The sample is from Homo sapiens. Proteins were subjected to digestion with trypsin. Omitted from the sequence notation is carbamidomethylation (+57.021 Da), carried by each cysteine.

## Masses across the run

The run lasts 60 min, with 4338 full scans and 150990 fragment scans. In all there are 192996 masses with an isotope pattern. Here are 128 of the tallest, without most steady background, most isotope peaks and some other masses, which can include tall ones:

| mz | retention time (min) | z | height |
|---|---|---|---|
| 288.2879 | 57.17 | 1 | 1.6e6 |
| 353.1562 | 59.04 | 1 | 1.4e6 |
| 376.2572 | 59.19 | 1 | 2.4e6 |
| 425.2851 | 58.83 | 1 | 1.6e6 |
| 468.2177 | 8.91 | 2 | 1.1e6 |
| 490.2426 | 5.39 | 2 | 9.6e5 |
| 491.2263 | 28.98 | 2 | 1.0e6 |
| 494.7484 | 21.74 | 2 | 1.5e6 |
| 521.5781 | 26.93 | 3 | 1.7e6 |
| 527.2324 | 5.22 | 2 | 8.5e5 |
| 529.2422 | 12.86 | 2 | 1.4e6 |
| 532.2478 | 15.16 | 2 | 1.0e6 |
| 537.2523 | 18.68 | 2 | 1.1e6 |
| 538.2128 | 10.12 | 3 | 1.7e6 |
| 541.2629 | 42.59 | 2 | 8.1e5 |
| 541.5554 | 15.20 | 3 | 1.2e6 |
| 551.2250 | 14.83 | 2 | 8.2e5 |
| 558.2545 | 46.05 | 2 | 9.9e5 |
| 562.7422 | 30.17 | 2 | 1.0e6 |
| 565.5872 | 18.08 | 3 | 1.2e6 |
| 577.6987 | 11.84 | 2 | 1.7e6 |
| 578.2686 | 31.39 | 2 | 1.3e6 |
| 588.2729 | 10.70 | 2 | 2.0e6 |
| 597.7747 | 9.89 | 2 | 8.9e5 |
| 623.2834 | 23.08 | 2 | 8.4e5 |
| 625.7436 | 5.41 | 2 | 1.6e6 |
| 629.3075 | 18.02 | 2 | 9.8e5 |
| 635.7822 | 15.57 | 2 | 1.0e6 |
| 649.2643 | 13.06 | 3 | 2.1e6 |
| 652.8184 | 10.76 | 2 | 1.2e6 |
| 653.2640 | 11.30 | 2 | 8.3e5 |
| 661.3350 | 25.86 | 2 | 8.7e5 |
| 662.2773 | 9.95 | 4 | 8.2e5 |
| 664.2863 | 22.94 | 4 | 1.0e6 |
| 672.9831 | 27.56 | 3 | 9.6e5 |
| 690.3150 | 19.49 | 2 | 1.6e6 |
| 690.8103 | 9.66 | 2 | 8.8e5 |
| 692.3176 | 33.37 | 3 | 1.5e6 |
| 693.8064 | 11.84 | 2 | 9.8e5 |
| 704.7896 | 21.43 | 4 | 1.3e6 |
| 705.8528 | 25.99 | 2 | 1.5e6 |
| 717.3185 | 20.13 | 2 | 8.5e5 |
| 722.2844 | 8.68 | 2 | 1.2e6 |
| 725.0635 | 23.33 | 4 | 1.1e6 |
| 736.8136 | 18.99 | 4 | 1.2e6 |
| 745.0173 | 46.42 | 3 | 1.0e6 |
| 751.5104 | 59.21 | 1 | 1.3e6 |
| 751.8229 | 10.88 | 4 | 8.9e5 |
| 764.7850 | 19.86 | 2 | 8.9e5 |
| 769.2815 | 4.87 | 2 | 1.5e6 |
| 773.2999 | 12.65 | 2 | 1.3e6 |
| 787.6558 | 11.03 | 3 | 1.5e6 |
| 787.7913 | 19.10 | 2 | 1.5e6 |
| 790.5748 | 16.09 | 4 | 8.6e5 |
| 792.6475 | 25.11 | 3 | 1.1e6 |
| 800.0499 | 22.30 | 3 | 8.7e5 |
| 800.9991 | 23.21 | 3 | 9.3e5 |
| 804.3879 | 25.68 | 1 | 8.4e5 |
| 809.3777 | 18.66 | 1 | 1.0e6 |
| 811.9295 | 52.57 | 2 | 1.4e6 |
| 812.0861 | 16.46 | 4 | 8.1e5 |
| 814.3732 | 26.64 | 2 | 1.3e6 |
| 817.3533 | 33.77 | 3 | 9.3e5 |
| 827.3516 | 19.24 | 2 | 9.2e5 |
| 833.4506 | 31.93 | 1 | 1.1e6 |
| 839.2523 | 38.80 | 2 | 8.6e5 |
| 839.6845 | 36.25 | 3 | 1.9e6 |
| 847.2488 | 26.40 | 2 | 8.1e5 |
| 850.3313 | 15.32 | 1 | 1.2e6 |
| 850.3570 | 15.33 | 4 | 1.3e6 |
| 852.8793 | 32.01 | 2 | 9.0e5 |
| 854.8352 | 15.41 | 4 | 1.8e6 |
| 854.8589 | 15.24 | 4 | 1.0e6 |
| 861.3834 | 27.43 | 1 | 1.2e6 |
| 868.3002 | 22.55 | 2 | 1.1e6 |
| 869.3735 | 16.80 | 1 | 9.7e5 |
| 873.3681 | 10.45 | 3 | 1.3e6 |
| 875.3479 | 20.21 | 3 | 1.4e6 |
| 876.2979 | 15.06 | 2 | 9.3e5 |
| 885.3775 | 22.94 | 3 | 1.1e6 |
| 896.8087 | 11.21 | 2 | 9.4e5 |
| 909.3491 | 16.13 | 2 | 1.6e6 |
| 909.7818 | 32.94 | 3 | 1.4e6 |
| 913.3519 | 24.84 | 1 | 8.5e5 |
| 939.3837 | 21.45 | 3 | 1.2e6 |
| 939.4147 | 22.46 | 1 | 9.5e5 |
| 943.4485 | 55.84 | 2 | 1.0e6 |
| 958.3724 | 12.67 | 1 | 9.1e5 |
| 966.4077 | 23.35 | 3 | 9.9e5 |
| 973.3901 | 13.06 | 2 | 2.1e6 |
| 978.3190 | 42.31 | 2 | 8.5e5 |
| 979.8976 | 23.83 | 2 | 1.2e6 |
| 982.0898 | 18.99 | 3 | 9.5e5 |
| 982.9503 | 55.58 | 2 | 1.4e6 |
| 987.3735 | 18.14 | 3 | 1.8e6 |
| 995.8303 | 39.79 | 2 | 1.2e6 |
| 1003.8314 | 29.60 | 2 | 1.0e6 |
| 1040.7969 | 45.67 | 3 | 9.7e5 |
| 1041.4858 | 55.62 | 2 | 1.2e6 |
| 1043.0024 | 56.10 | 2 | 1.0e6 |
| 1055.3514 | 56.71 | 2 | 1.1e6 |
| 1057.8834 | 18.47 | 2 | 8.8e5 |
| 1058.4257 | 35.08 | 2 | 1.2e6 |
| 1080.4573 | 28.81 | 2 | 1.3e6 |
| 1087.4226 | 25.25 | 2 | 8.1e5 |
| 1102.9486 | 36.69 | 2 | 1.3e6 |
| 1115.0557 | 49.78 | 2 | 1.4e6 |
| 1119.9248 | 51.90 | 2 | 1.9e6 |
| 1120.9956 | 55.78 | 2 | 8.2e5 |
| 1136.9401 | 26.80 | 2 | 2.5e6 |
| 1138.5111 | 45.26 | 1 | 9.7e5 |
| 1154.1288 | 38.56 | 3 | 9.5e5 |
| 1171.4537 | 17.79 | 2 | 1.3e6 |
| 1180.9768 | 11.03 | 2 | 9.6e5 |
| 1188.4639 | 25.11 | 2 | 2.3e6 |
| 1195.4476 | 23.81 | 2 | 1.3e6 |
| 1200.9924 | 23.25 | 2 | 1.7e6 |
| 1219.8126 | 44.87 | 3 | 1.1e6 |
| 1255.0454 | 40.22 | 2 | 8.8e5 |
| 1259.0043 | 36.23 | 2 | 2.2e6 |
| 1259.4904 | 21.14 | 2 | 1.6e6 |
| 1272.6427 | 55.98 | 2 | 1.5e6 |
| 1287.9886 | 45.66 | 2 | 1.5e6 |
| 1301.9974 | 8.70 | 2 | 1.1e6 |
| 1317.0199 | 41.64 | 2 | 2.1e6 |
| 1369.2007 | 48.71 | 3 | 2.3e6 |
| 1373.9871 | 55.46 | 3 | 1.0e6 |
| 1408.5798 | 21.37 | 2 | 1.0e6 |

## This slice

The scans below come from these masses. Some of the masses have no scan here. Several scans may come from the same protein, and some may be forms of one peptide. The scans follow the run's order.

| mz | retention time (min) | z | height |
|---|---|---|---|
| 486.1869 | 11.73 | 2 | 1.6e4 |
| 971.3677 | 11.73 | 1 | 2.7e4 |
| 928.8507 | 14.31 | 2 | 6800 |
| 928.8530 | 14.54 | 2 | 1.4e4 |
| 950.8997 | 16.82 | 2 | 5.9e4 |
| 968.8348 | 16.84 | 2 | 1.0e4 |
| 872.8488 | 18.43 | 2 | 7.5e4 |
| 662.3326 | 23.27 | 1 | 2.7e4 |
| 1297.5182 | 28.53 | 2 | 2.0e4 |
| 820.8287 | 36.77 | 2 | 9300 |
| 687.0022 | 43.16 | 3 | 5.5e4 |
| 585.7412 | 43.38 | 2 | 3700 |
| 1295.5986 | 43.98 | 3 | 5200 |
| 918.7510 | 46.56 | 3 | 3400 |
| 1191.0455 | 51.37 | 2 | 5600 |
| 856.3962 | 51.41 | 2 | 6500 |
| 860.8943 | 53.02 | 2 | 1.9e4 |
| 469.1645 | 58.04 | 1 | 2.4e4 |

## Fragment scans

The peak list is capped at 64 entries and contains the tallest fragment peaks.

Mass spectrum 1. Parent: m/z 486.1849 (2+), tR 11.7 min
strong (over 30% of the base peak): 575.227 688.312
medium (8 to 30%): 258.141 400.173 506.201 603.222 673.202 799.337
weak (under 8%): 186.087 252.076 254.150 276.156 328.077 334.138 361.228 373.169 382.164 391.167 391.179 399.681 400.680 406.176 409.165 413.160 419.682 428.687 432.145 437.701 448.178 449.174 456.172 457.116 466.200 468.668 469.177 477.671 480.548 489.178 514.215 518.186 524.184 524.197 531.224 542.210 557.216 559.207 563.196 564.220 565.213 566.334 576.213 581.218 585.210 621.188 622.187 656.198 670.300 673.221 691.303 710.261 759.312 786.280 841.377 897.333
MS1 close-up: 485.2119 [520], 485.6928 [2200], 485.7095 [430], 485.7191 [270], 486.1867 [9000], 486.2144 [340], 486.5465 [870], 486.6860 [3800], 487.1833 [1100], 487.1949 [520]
Peptide: GQLS(ph)DDEK 99%
From: Myosin-11 (MYH11, P35749)
Fragment annotation: 276.16 y2, 391.18 y3, 506.20 y4, 673.20 y5, 786.28 y6, 186.09 b2, 258.14 y2-H2O, 373.17 y3-H2O, 489.18 y4-NH3, 575.23 y5-H3PO4, 688.31 y6-H3PO4, 897.33 y7-NH3, 449.17 y7-NH3++, 563.20 b5-H2O, 477.67 p-NH3++

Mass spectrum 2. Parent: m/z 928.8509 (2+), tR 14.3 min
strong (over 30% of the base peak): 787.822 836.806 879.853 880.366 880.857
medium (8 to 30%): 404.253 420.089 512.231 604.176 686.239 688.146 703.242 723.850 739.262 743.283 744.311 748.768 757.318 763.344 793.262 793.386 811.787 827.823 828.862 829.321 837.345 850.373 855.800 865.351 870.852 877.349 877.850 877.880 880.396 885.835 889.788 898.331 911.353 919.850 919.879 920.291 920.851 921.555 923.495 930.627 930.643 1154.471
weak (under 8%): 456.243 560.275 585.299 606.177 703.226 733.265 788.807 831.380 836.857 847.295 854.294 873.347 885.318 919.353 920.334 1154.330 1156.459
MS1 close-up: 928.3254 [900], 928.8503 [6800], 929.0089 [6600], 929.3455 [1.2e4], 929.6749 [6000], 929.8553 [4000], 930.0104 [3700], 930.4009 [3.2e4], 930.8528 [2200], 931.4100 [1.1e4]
Peptide: SPHS(ph)DVGCSSDEDGTVK 65% / S(ph)PHSDVGCSSDEDGTVK 35%
Too few site-determining ions to place the modification firmly.
From: Inactive tyrosine-protein kinase transmembrane receptor ROR1 (ROR1, Q01973)
Fragment annotation, taking the likeliest candidate: 404.25 y4, 763.34 y7, 850.37 y8, 1154.47 y11, 836.81 y15++, 604.18 b5, 703.24 b6, 920.29 b8, 855.80 b16++, 787.82 y15-H3PO4++, 879.85 p-H3PO4++, 919.85 p-H2O++, 920.33 p-NH3++, 420.09 int(HS(ph)D)

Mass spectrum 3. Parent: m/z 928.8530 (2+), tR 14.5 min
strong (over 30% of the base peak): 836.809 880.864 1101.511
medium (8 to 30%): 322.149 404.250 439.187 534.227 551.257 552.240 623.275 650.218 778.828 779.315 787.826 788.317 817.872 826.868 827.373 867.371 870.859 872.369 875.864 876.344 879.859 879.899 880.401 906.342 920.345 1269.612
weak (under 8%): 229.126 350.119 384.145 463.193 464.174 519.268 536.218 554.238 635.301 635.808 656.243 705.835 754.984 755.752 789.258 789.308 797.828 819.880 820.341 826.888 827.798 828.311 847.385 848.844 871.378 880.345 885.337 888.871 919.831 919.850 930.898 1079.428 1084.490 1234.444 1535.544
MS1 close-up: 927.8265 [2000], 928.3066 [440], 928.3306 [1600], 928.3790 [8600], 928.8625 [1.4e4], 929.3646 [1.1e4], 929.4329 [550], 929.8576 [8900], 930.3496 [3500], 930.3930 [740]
Peptide: SPHSDVGCSS(ph)DEDGTVK 60% / SPHSDVGCS(ph)SDEDGTVK 40%
Too few site-determining ions to place the modification firmly.
From: Inactive tyrosine-protein kinase transmembrane receptor ROR1 (ROR1, Q01973)
Fragment annotation, taking the likeliest candidate: 404.25 y4, 519.27 y5, 1234.44 y11, 1535.54 y14, 836.81 y15++, 885.34 y16++, 322.15 b3, 623.28 b6, 755.75 b14++, 1079.43 y10-H3PO4, 787.83 y15-H3PO4++, 827.80 y15-H2O++, 828.31 y15-NH3++, 876.34 y16-H2O++, 879.86 p-H3PO4++, 919.85 p-H2O++, 920.35 p-NH3++

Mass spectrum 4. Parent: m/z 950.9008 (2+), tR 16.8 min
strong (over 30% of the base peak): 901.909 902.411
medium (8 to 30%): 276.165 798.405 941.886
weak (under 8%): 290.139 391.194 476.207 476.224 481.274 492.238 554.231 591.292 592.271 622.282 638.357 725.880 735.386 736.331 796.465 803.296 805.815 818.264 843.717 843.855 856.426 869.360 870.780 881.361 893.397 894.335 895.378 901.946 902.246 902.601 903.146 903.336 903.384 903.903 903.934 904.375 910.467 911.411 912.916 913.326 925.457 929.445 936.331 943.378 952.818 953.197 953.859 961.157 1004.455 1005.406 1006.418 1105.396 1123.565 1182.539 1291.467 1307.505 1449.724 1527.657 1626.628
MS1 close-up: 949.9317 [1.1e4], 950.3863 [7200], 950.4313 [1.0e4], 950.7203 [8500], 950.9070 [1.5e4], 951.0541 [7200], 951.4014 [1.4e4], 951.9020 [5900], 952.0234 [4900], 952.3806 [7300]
Peptide: RVIENADGS(ph)EEETDTR 90%
From: Myosin-11 (MYH11, P35749)
Fragment annotation: 276.17 y2, 391.19 y3, 492.24 y4, 798.41 b7, 481.27 b4-NH3, 1005.41 b9-NH3, 1182.54 b11-H3PO4, 1527.66 b14-H3PO4, 901.91 p-H3PO4++, 941.89 p-H2O++, 902.41 p-H3PO4++ iso1, 1006.42 b9-NH3 iso1

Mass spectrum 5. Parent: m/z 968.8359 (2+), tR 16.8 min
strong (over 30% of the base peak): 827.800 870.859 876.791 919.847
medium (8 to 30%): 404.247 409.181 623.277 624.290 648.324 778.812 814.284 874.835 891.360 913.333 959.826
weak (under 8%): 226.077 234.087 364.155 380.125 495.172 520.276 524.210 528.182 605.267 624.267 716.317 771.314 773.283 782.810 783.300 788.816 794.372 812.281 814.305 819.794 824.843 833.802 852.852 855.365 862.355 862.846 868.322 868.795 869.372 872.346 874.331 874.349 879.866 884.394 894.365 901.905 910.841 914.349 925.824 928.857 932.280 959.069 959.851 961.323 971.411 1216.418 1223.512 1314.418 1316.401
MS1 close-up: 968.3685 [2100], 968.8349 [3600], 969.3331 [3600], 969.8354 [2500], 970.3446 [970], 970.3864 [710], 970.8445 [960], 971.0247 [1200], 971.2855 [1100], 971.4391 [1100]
Peptide: SPHSDVGCS(ph)S(ph)DEDGTVK 90%
From: Inactive tyrosine-protein kinase transmembrane receptor ROR1 (ROR1, Q01973)
Fragment annotation: 404.25 y4, 648.32 y6, 876.79 y15++, 409.18 b4, 524.21 b5, 623.28 b6, 1216.42 y11-H3PO4, 827.80 y15-H3PO4++, 605.27 b6-H2O, 919.85 p-H3PO4++, 959.83 p-H2O++

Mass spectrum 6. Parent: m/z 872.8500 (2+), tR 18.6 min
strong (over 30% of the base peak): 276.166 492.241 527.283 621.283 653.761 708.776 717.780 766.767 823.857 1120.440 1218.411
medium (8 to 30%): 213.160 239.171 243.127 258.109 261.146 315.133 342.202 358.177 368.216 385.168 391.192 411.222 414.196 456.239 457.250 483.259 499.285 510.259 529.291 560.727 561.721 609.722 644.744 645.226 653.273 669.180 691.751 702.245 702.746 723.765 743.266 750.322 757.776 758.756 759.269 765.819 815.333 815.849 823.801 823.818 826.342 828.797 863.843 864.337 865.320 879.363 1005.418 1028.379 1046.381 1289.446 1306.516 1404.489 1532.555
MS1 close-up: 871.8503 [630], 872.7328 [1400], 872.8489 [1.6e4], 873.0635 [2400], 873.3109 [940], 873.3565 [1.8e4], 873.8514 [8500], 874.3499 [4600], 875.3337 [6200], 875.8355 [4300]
Relative to scan 4, this peptide measures about 156.10 Da lighter. The peaks in common include scan 4's y2, y3 and y4.
Peptide: VIENADGS(ph)EEETDTR 99%
From: Myosin-11 (MYH11, P35749)
Fragment annotation: 276.17 y2, 391.19 y3, 492.24 y4, 621.28 y5, 750.32 y6, 879.36 y7, 1046.38 y8, 1218.41 y10, 609.72 y10++, 1289.45 y11, 645.23 y11++, 702.25 y12++, 1532.56 y13, 766.77 y13++, 213.16 b2, 342.20 b3, 456.24 b4, 527.28 b5, 1005.42 y9-H3PO4, 1120.44 y10-H3PO4, 560.73 y10-H3PO4++, 653.27 y12-H3PO4++, 717.78 y13-H3PO4++, 757.78 y13-H2O++, 510.26 b5-NH3, 499.29 a5, 823.86 p-H3PO4++, 863.84 p-H2O++, 864.34 p-NH3++, 702.75 y12++ iso1

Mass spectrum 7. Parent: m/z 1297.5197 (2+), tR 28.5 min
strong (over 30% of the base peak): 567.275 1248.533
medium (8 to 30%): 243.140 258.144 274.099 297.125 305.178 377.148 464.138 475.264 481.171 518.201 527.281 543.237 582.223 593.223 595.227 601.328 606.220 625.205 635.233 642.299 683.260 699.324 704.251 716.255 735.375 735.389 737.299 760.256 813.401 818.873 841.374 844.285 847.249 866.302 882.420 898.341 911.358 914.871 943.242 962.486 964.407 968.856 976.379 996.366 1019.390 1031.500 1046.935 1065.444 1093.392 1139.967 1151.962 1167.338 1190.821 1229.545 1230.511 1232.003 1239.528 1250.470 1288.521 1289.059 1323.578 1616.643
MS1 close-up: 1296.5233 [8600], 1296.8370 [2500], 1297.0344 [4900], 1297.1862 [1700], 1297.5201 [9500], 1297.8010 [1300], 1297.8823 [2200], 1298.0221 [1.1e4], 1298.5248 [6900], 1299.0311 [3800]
Peptide: VIENADGS(ph)EEETDTRDADFN(deam)GTK 40% / VIENADGSEEET(ph)DTRDADFNGTK at M+1 5%
From: Myosin-11 (MYH11, P35749), if the peptide is right
Fragment annotation, taking the likeliest candidate: 305.18 y3, 567.28 y5, 527.28 b5, 642.30 b6, 699.32 b7, 1323.58 y12-H2O, 1248.53 p-H3PO4++, 1288.52 p-H2O++, 274.10 int(N(deam)GT)

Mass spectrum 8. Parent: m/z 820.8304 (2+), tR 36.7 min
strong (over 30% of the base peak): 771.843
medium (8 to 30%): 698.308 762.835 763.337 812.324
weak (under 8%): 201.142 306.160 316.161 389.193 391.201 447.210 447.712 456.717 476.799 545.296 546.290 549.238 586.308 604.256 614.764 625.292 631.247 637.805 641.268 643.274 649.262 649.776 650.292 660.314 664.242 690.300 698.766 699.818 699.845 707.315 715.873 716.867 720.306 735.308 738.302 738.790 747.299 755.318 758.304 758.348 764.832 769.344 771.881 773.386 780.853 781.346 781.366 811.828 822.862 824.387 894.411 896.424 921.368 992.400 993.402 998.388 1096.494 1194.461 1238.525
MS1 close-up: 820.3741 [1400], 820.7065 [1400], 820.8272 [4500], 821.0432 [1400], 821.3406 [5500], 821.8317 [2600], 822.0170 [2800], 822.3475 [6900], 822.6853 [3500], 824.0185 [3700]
Peptide: FPAMSDAYDRT(ph)MR 99%
From: Purine nucleoside phosphorylase (PNP, P00491)
Fragment annotation: 306.16 y2, 643.27 y4, 758.30 y5, 921.37 y6, 992.40 y7, 1194.46 y9, 698.77 y11++, 747.30 y12++, 316.16 b3, 447.21 b4, 649.26 b6, 720.31 b7, 998.39 b9, 389.19 y3-H3PO4, 545.30 y4-H3PO4, 660.31 y5-H3PO4, 894.41 y7-H3PO4, 447.71 y7-H3PO4++, 1096.49 y9-H3PO4, 649.78 y11-H3PO4++, 698.31 y12-H3PO4++, 738.30 y12-H2O++, 738.79 y12-NH3++, 631.25 b6-H2O, 771.84 p-H3PO4++, 811.83 p-H2O++, 812.32 p-NH3++

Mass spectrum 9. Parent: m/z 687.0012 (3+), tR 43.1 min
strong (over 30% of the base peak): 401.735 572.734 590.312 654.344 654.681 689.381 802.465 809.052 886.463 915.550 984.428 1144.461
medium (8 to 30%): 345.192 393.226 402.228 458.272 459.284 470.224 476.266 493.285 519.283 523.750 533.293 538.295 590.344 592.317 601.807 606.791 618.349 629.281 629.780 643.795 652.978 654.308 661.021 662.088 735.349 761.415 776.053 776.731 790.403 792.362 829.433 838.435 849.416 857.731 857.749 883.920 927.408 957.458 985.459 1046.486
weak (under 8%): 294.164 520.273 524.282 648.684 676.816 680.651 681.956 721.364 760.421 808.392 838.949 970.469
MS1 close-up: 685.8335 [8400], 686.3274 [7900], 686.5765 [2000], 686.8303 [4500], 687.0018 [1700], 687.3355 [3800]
Peptide: HRPQVAIICGS(ph)GLGGLTDK 99%
From: Purine nucleoside phosphorylase (PNP, P00491)
Fragment annotation: 476.27 y4, 533.29 y5, 590.31 y6, 760.42 y8, 927.41 y9, 984.43 y10, 1144.46 y11, 572.73 y11++, 629.28 y12++, 294.16 b2, 519.28 b4, 618.35 b5, 689.38 b6, 345.19 b6++, 802.47 b7, 401.74 b7++, 915.55 b8, 458.27 b8++, 538.30 b9++, 735.35 b13++, 792.36 b15++, 829.43 y9-H3PO4, 886.46 y10-H3PO4, 1046.49 y11-H3PO4, 523.75 y11-H3PO4++, 676.82 y13-H2O++, 393.23 b7-NH3++, 654.34 p-H3PO4+++

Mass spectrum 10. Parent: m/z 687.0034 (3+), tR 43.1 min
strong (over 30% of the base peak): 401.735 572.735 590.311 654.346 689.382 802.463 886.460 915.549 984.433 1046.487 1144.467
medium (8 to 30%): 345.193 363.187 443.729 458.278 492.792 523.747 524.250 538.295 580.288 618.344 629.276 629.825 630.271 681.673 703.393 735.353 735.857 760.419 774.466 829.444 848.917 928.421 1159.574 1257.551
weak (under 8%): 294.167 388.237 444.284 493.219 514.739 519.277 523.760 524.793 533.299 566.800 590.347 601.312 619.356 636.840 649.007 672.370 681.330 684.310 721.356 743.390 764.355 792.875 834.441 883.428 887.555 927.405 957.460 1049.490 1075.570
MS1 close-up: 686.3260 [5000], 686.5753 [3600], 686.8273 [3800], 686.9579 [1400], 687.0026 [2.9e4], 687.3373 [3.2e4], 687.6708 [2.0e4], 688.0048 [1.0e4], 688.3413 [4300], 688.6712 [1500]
Same precursor as scan 9 and at about the same time. Recurring here: that scan's b13++, y6, y8, y9, y10, y11, y11++ and y12++.
Peptide: HRPQVAIICGS(ph)GLGGLTDK 99%
From: Purine nucleoside phosphorylase (PNP, P00491)
Fragment annotation: 363.19 y3, 590.31 y6, 703.39 y7, 760.42 y8, 927.41 y9, 984.43 y10, 1144.47 y11, 572.74 y11++, 1257.55 y12, 629.28 y12++, 883.43 y17++, 294.17 b2, 519.28 b4, 618.34 b5, 689.38 b6, 345.19 b6++, 802.46 b7, 401.74 b7++, 915.55 b8, 458.28 b8++, 1075.57 b9, 538.30 b9++, 566.80 b10++, 735.35 b13++, 848.92 b16++, 743.39 y8-NH3, 829.44 y9-H3PO4, 886.46 y10-H3PO4, 443.73 y10-H3PO4++, 1046.49 y11-H3PO4, 523.75 y11-H3PO4++, 1159.57 y12-H3PO4, 580.29 y12-H3PO4++, 636.84 y13-H3PO4++, 834.44 y17-H3PO4++, 601.31 b5-NH3, 629.83 b12-H3PO4++, 590.35 a5, 774.47 a7, 887.56 a8, 654.35 p-H3PO4+++, 681.33 p-NH3+++, 524.25 y11-H3PO4++ iso1, 735.86 b13++ iso1

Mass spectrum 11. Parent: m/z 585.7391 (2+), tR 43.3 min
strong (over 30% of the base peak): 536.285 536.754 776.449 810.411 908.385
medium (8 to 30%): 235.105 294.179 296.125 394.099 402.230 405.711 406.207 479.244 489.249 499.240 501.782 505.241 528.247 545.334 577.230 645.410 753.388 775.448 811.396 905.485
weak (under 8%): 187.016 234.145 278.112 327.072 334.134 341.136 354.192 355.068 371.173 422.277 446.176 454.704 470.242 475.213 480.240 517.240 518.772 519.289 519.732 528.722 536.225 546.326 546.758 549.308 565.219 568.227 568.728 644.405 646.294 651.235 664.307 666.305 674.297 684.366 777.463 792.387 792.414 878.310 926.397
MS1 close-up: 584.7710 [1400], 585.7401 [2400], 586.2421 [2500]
Peptide: DFGS(ph)FDKFK 99%
From: Superoxide dismutase [Mn], mitochondrial (SOD2, P04179)
Fragment annotation: 294.18 y2, 422.28 y3, 684.37 y5, 908.39 y7, 519.29 y4-H2O, 753.39 y6-H3PO4, 810.41 y7-H3PO4, 405.71 y7-H3PO4++, 479.24 y8-H3PO4++, 651.24 b6-H3PO4, 926.40 b8-H3PO4, 235.11 a2, 536.75 p-H3PO4++, 577.23 p-NH3++

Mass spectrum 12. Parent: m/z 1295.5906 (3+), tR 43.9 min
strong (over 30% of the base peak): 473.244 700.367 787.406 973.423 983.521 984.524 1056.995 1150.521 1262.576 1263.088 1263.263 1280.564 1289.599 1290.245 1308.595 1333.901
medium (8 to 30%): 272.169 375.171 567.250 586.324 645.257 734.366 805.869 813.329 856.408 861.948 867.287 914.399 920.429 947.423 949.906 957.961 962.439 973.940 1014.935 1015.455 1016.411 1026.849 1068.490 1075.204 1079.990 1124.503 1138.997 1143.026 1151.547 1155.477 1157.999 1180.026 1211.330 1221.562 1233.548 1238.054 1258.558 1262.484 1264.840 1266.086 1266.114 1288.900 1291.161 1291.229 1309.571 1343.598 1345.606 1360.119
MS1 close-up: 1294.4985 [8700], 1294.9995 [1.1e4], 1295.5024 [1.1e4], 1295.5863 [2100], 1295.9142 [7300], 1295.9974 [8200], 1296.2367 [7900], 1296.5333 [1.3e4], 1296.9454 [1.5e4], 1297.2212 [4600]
Peptide: SWEGLSSHTSSTTPSGGNATTQTTSLSAS(ph)PVSNLSNPR 90%
From: Inactive tyrosine-protein kinase transmembrane receptor ROR1 (ROR1, Q01973)
Fragment annotation: 272.17 y2, 473.24 y4, 586.32 y5, 700.37 y6, 787.41 y7, 983.52 y9, 1150.52 y10, 1221.56 y11, 1308.60 y12, 1262.58 y25++, 973.42 b20++, 567.25 y10-NH3++, 1343.60 b13-H2O, 914.40 b19-NH3++, 1014.94 b21-H2O++, 1180.03 b24-H2O++, 1280.56 b26-NH3++, 375.17 a3, 1289.60 p-H2O+++, 984.52 y9 iso1, 1263.09 y25++ iso1

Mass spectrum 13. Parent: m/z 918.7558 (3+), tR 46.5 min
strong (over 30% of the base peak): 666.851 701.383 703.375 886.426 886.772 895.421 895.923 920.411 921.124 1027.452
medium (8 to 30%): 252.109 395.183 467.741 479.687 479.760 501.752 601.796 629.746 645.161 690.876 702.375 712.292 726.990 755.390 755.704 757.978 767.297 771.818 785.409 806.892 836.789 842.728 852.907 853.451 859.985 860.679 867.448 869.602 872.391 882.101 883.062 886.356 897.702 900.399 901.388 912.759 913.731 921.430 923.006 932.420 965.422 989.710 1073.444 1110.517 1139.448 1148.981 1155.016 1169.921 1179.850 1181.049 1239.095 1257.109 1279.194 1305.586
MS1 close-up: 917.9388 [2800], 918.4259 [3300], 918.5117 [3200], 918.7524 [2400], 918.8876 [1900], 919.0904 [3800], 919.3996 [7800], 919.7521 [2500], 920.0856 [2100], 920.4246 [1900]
Peptide: GHGAAPPIPS(ph)PPPS(ph)PPPSPAPLEPSSR 50% / GHGAAPPIPS(ph)PPPSPPPS(ph)PAPLEPSSR 25% / GHGAAPPIPSPPPS(ph)PPPS(ph)PAPLEPSSR 10%
Too few site-determining ions to place the modification firmly.
From: Calmodulin-binding transcription activator 2 (CAMTA2, O94983)
Fragment annotation, taking the likeliest candidate: 785.41 y7, 895.42 y17++, 1027.45 y19++, 1181.05 y22++, 252.11 b3, 965.42 b10, 712.29 b14++, 901.39 b18++, 1155.02 b23++, 886.43 y17-H2O++, 867.45 b10-H3PO4, 912.76 p-H2O+++, 895.92 y17++ iso1

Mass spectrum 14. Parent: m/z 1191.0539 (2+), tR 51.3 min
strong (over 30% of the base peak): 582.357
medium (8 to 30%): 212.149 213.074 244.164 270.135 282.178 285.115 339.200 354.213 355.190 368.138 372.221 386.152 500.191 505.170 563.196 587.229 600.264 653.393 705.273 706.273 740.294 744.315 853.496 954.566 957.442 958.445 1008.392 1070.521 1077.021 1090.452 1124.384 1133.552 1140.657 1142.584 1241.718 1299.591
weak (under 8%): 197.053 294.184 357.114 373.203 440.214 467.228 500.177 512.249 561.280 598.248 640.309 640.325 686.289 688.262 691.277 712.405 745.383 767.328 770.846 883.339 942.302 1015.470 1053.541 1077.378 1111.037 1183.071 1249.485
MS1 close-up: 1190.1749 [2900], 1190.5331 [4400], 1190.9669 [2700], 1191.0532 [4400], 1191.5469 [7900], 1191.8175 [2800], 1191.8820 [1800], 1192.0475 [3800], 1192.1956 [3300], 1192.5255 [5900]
Peptide: CPQNSS(ph)GETVTSVTSLAPLQPK 45% / CPQNSSGET(ph)VTSVTSLAPLQPK 40% / CPQNS(ph)SGETVTSVTSLAPLQPK 5%
Too few site-determining ions to place the modification firmly.
From: V-set and transmembrane domain-containing protein 4 (VSTM4, Q8IW00)
Fragment annotation, taking the likeliest candidate: 244.16 y2, 372.22 y3, 582.36 y5, 653.39 y6, 954.57 y9, 1140.66 y11, 1241.72 y12, 1111.04 y21++, 386.15 b3, 500.19 b4, 587.23 b5, 354.21 y3-H2O, 712.41 y14-H2O++, 368.14 b3-H2O, 339.20 int(PLQ)

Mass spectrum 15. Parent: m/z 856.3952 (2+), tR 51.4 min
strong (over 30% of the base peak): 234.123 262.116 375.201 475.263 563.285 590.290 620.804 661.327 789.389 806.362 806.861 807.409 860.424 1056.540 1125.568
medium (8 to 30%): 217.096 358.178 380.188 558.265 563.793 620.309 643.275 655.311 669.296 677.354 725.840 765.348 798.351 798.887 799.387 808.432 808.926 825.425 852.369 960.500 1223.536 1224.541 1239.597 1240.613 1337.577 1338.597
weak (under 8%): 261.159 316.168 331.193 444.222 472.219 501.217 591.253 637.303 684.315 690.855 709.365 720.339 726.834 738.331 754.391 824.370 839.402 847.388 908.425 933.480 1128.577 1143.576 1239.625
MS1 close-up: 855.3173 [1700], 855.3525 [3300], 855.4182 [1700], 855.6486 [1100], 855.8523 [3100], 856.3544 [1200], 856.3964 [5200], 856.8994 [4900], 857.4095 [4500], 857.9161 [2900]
Peptide: NFINS(ph)PVAQADWAAK 99%
From: Myosin-11 (MYH11, P35749)
Fragment annotation: 475.26 y4, 590.29 y5, 661.33 y6, 789.39 y7, 860.42 y8, 1056.54 y10, 1223.54 y11, 1337.58 y12, 669.30 y12++, 725.84 y13++, 262.12 b2, 375.20 b3, 852.37 b7, 1125.57 y11-H3PO4, 563.29 y11-H3PO4++, 1239.63 y12-H3PO4, 620.31 y12-H3PO4++, 358.18 b3-NH3, 472.22 b4-NH3, 558.27 b5-H3PO4, 655.31 b6-H3PO4, 754.39 b7-H3PO4, 825.43 b8-H3PO4, 234.12 a2, 824.37 a7, 807.41 p-H3PO4++, 847.39 p-H2O++, 261.16 int(FI), 1224.54 y11 iso1

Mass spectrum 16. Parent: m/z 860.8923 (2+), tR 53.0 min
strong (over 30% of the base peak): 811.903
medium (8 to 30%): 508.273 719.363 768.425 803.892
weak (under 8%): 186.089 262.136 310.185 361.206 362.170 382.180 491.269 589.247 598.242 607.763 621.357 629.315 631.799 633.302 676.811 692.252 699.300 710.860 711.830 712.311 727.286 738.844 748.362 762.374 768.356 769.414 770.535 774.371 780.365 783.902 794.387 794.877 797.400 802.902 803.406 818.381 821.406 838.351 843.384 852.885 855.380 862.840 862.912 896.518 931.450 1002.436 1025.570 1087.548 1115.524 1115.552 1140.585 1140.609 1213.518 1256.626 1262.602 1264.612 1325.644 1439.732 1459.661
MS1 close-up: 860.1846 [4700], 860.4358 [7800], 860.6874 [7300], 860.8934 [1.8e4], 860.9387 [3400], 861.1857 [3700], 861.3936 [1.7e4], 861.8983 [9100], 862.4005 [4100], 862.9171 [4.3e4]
Compared with scan 1, this peptide measures about 749.41 Da heavier. Shared peaks include scan 1's b2. Moved by the same mass: scan 1's y2 to 1025.57 (y8 here), y3 to 1140.59 (y9 here).
Peptide: GQLS(ph)DDEKFLFVDK 99%
From: Myosin-11 (MYH11, P35749)
Fragment annotation: 262.14 y2, 361.21 y3, 508.27 y4, 621.36 y5, 768.43 y6, 896.52 y7, 1025.57 y8, 1140.59 y9, 768.36 y12++, 186.09 b2, 1213.52 b10, 1459.66 b12, 719.36 y12-H3PO4++, 598.24 b6-H3PO4, 727.29 b7-H3PO4, 855.38 b8-H3PO4, 1002.44 b9-H3PO4, 1115.52 b10-H3PO4, 1262.60 b11-H3PO4, 631.80 b11-H3PO4++, 738.84 b13-H3PO4++, 811.90 p-H3PO4++, 362.17 int(FVD)

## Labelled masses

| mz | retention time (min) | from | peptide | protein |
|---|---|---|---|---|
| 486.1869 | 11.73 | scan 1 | GQLS(ph)DDEK | MYH11 |
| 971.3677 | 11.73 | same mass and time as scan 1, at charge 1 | GQLS(ph)DDEK | MYH11 |
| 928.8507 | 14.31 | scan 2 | SPHS(ph)DVGCSSDEDGTVK (site uncertain) | ROR1 |
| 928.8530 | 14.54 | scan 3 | SPHSDVGCSS(ph)DEDGTVK (site uncertain) | ROR1 |
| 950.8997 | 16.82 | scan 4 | RVIENADGS(ph)EEETDTR | MYH11 |
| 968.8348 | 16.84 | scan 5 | SPHSDVGCS(ph)S(ph)DEDGTVK | ROR1 |
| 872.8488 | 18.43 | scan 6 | VIENADGS(ph)EEETDTR | MYH11 |
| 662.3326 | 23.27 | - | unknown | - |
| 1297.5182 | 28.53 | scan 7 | VIENADGS(ph)EEETDTRDADFN(deam)GTK (only a guess) | MYH11, if the peptide is right |
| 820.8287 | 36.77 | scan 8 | FPAMSDAYDRT(ph)MR | PNP |
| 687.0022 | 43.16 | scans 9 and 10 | HRPQVAIICGS(ph)GLGGLTDK | PNP |
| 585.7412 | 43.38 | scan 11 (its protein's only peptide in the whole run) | DFGS(ph)FDKFK | SOD2 (rests on one peptide) |
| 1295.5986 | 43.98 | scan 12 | SWEGLSSHTSSTTPSGGNATTQTTSLSAS(ph)PVSNLSNPR | ROR1 |
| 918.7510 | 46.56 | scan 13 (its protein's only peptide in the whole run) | GHGAAPPIPS(ph)PPPS(ph)PPPSPAPLEPSSR (site uncertain) | CAMTA2 (rests on one peptide) |
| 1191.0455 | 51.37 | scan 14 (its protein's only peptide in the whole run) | CPQNSS(ph)GETVTSVTSLAPLQPK (site uncertain) | VSTM4 (rests on one peptide) |
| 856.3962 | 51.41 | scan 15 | NFINS(ph)PVAQADWAAK | MYH11 |
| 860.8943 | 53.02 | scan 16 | GQLS(ph)DDEKFLFVDK | MYH11 |
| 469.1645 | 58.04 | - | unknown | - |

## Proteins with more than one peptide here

- Scans 1, 4, 6, 15 and 16: 5 peptides of Myosin-11 (MYH11, P35749). These scans cover residues 5-33 and 1946-1961 of its 1972 residues. Scan 7 may belong here too.
- Scans 2, 3, 5 and 12: 2 peptides of Inactive tyrosine-protein kinase transmembrane receptor ROR1 (ROR1, Q01973). These scans cover residues 568-584 and 748-785 of its 937 residues.
- Scans 8, 9 and 10: 2 peptides of Purine nucleoside phosphorylase (PNP, P00491). These scans cover residues 23-41 and 159-171 of its 289 residues.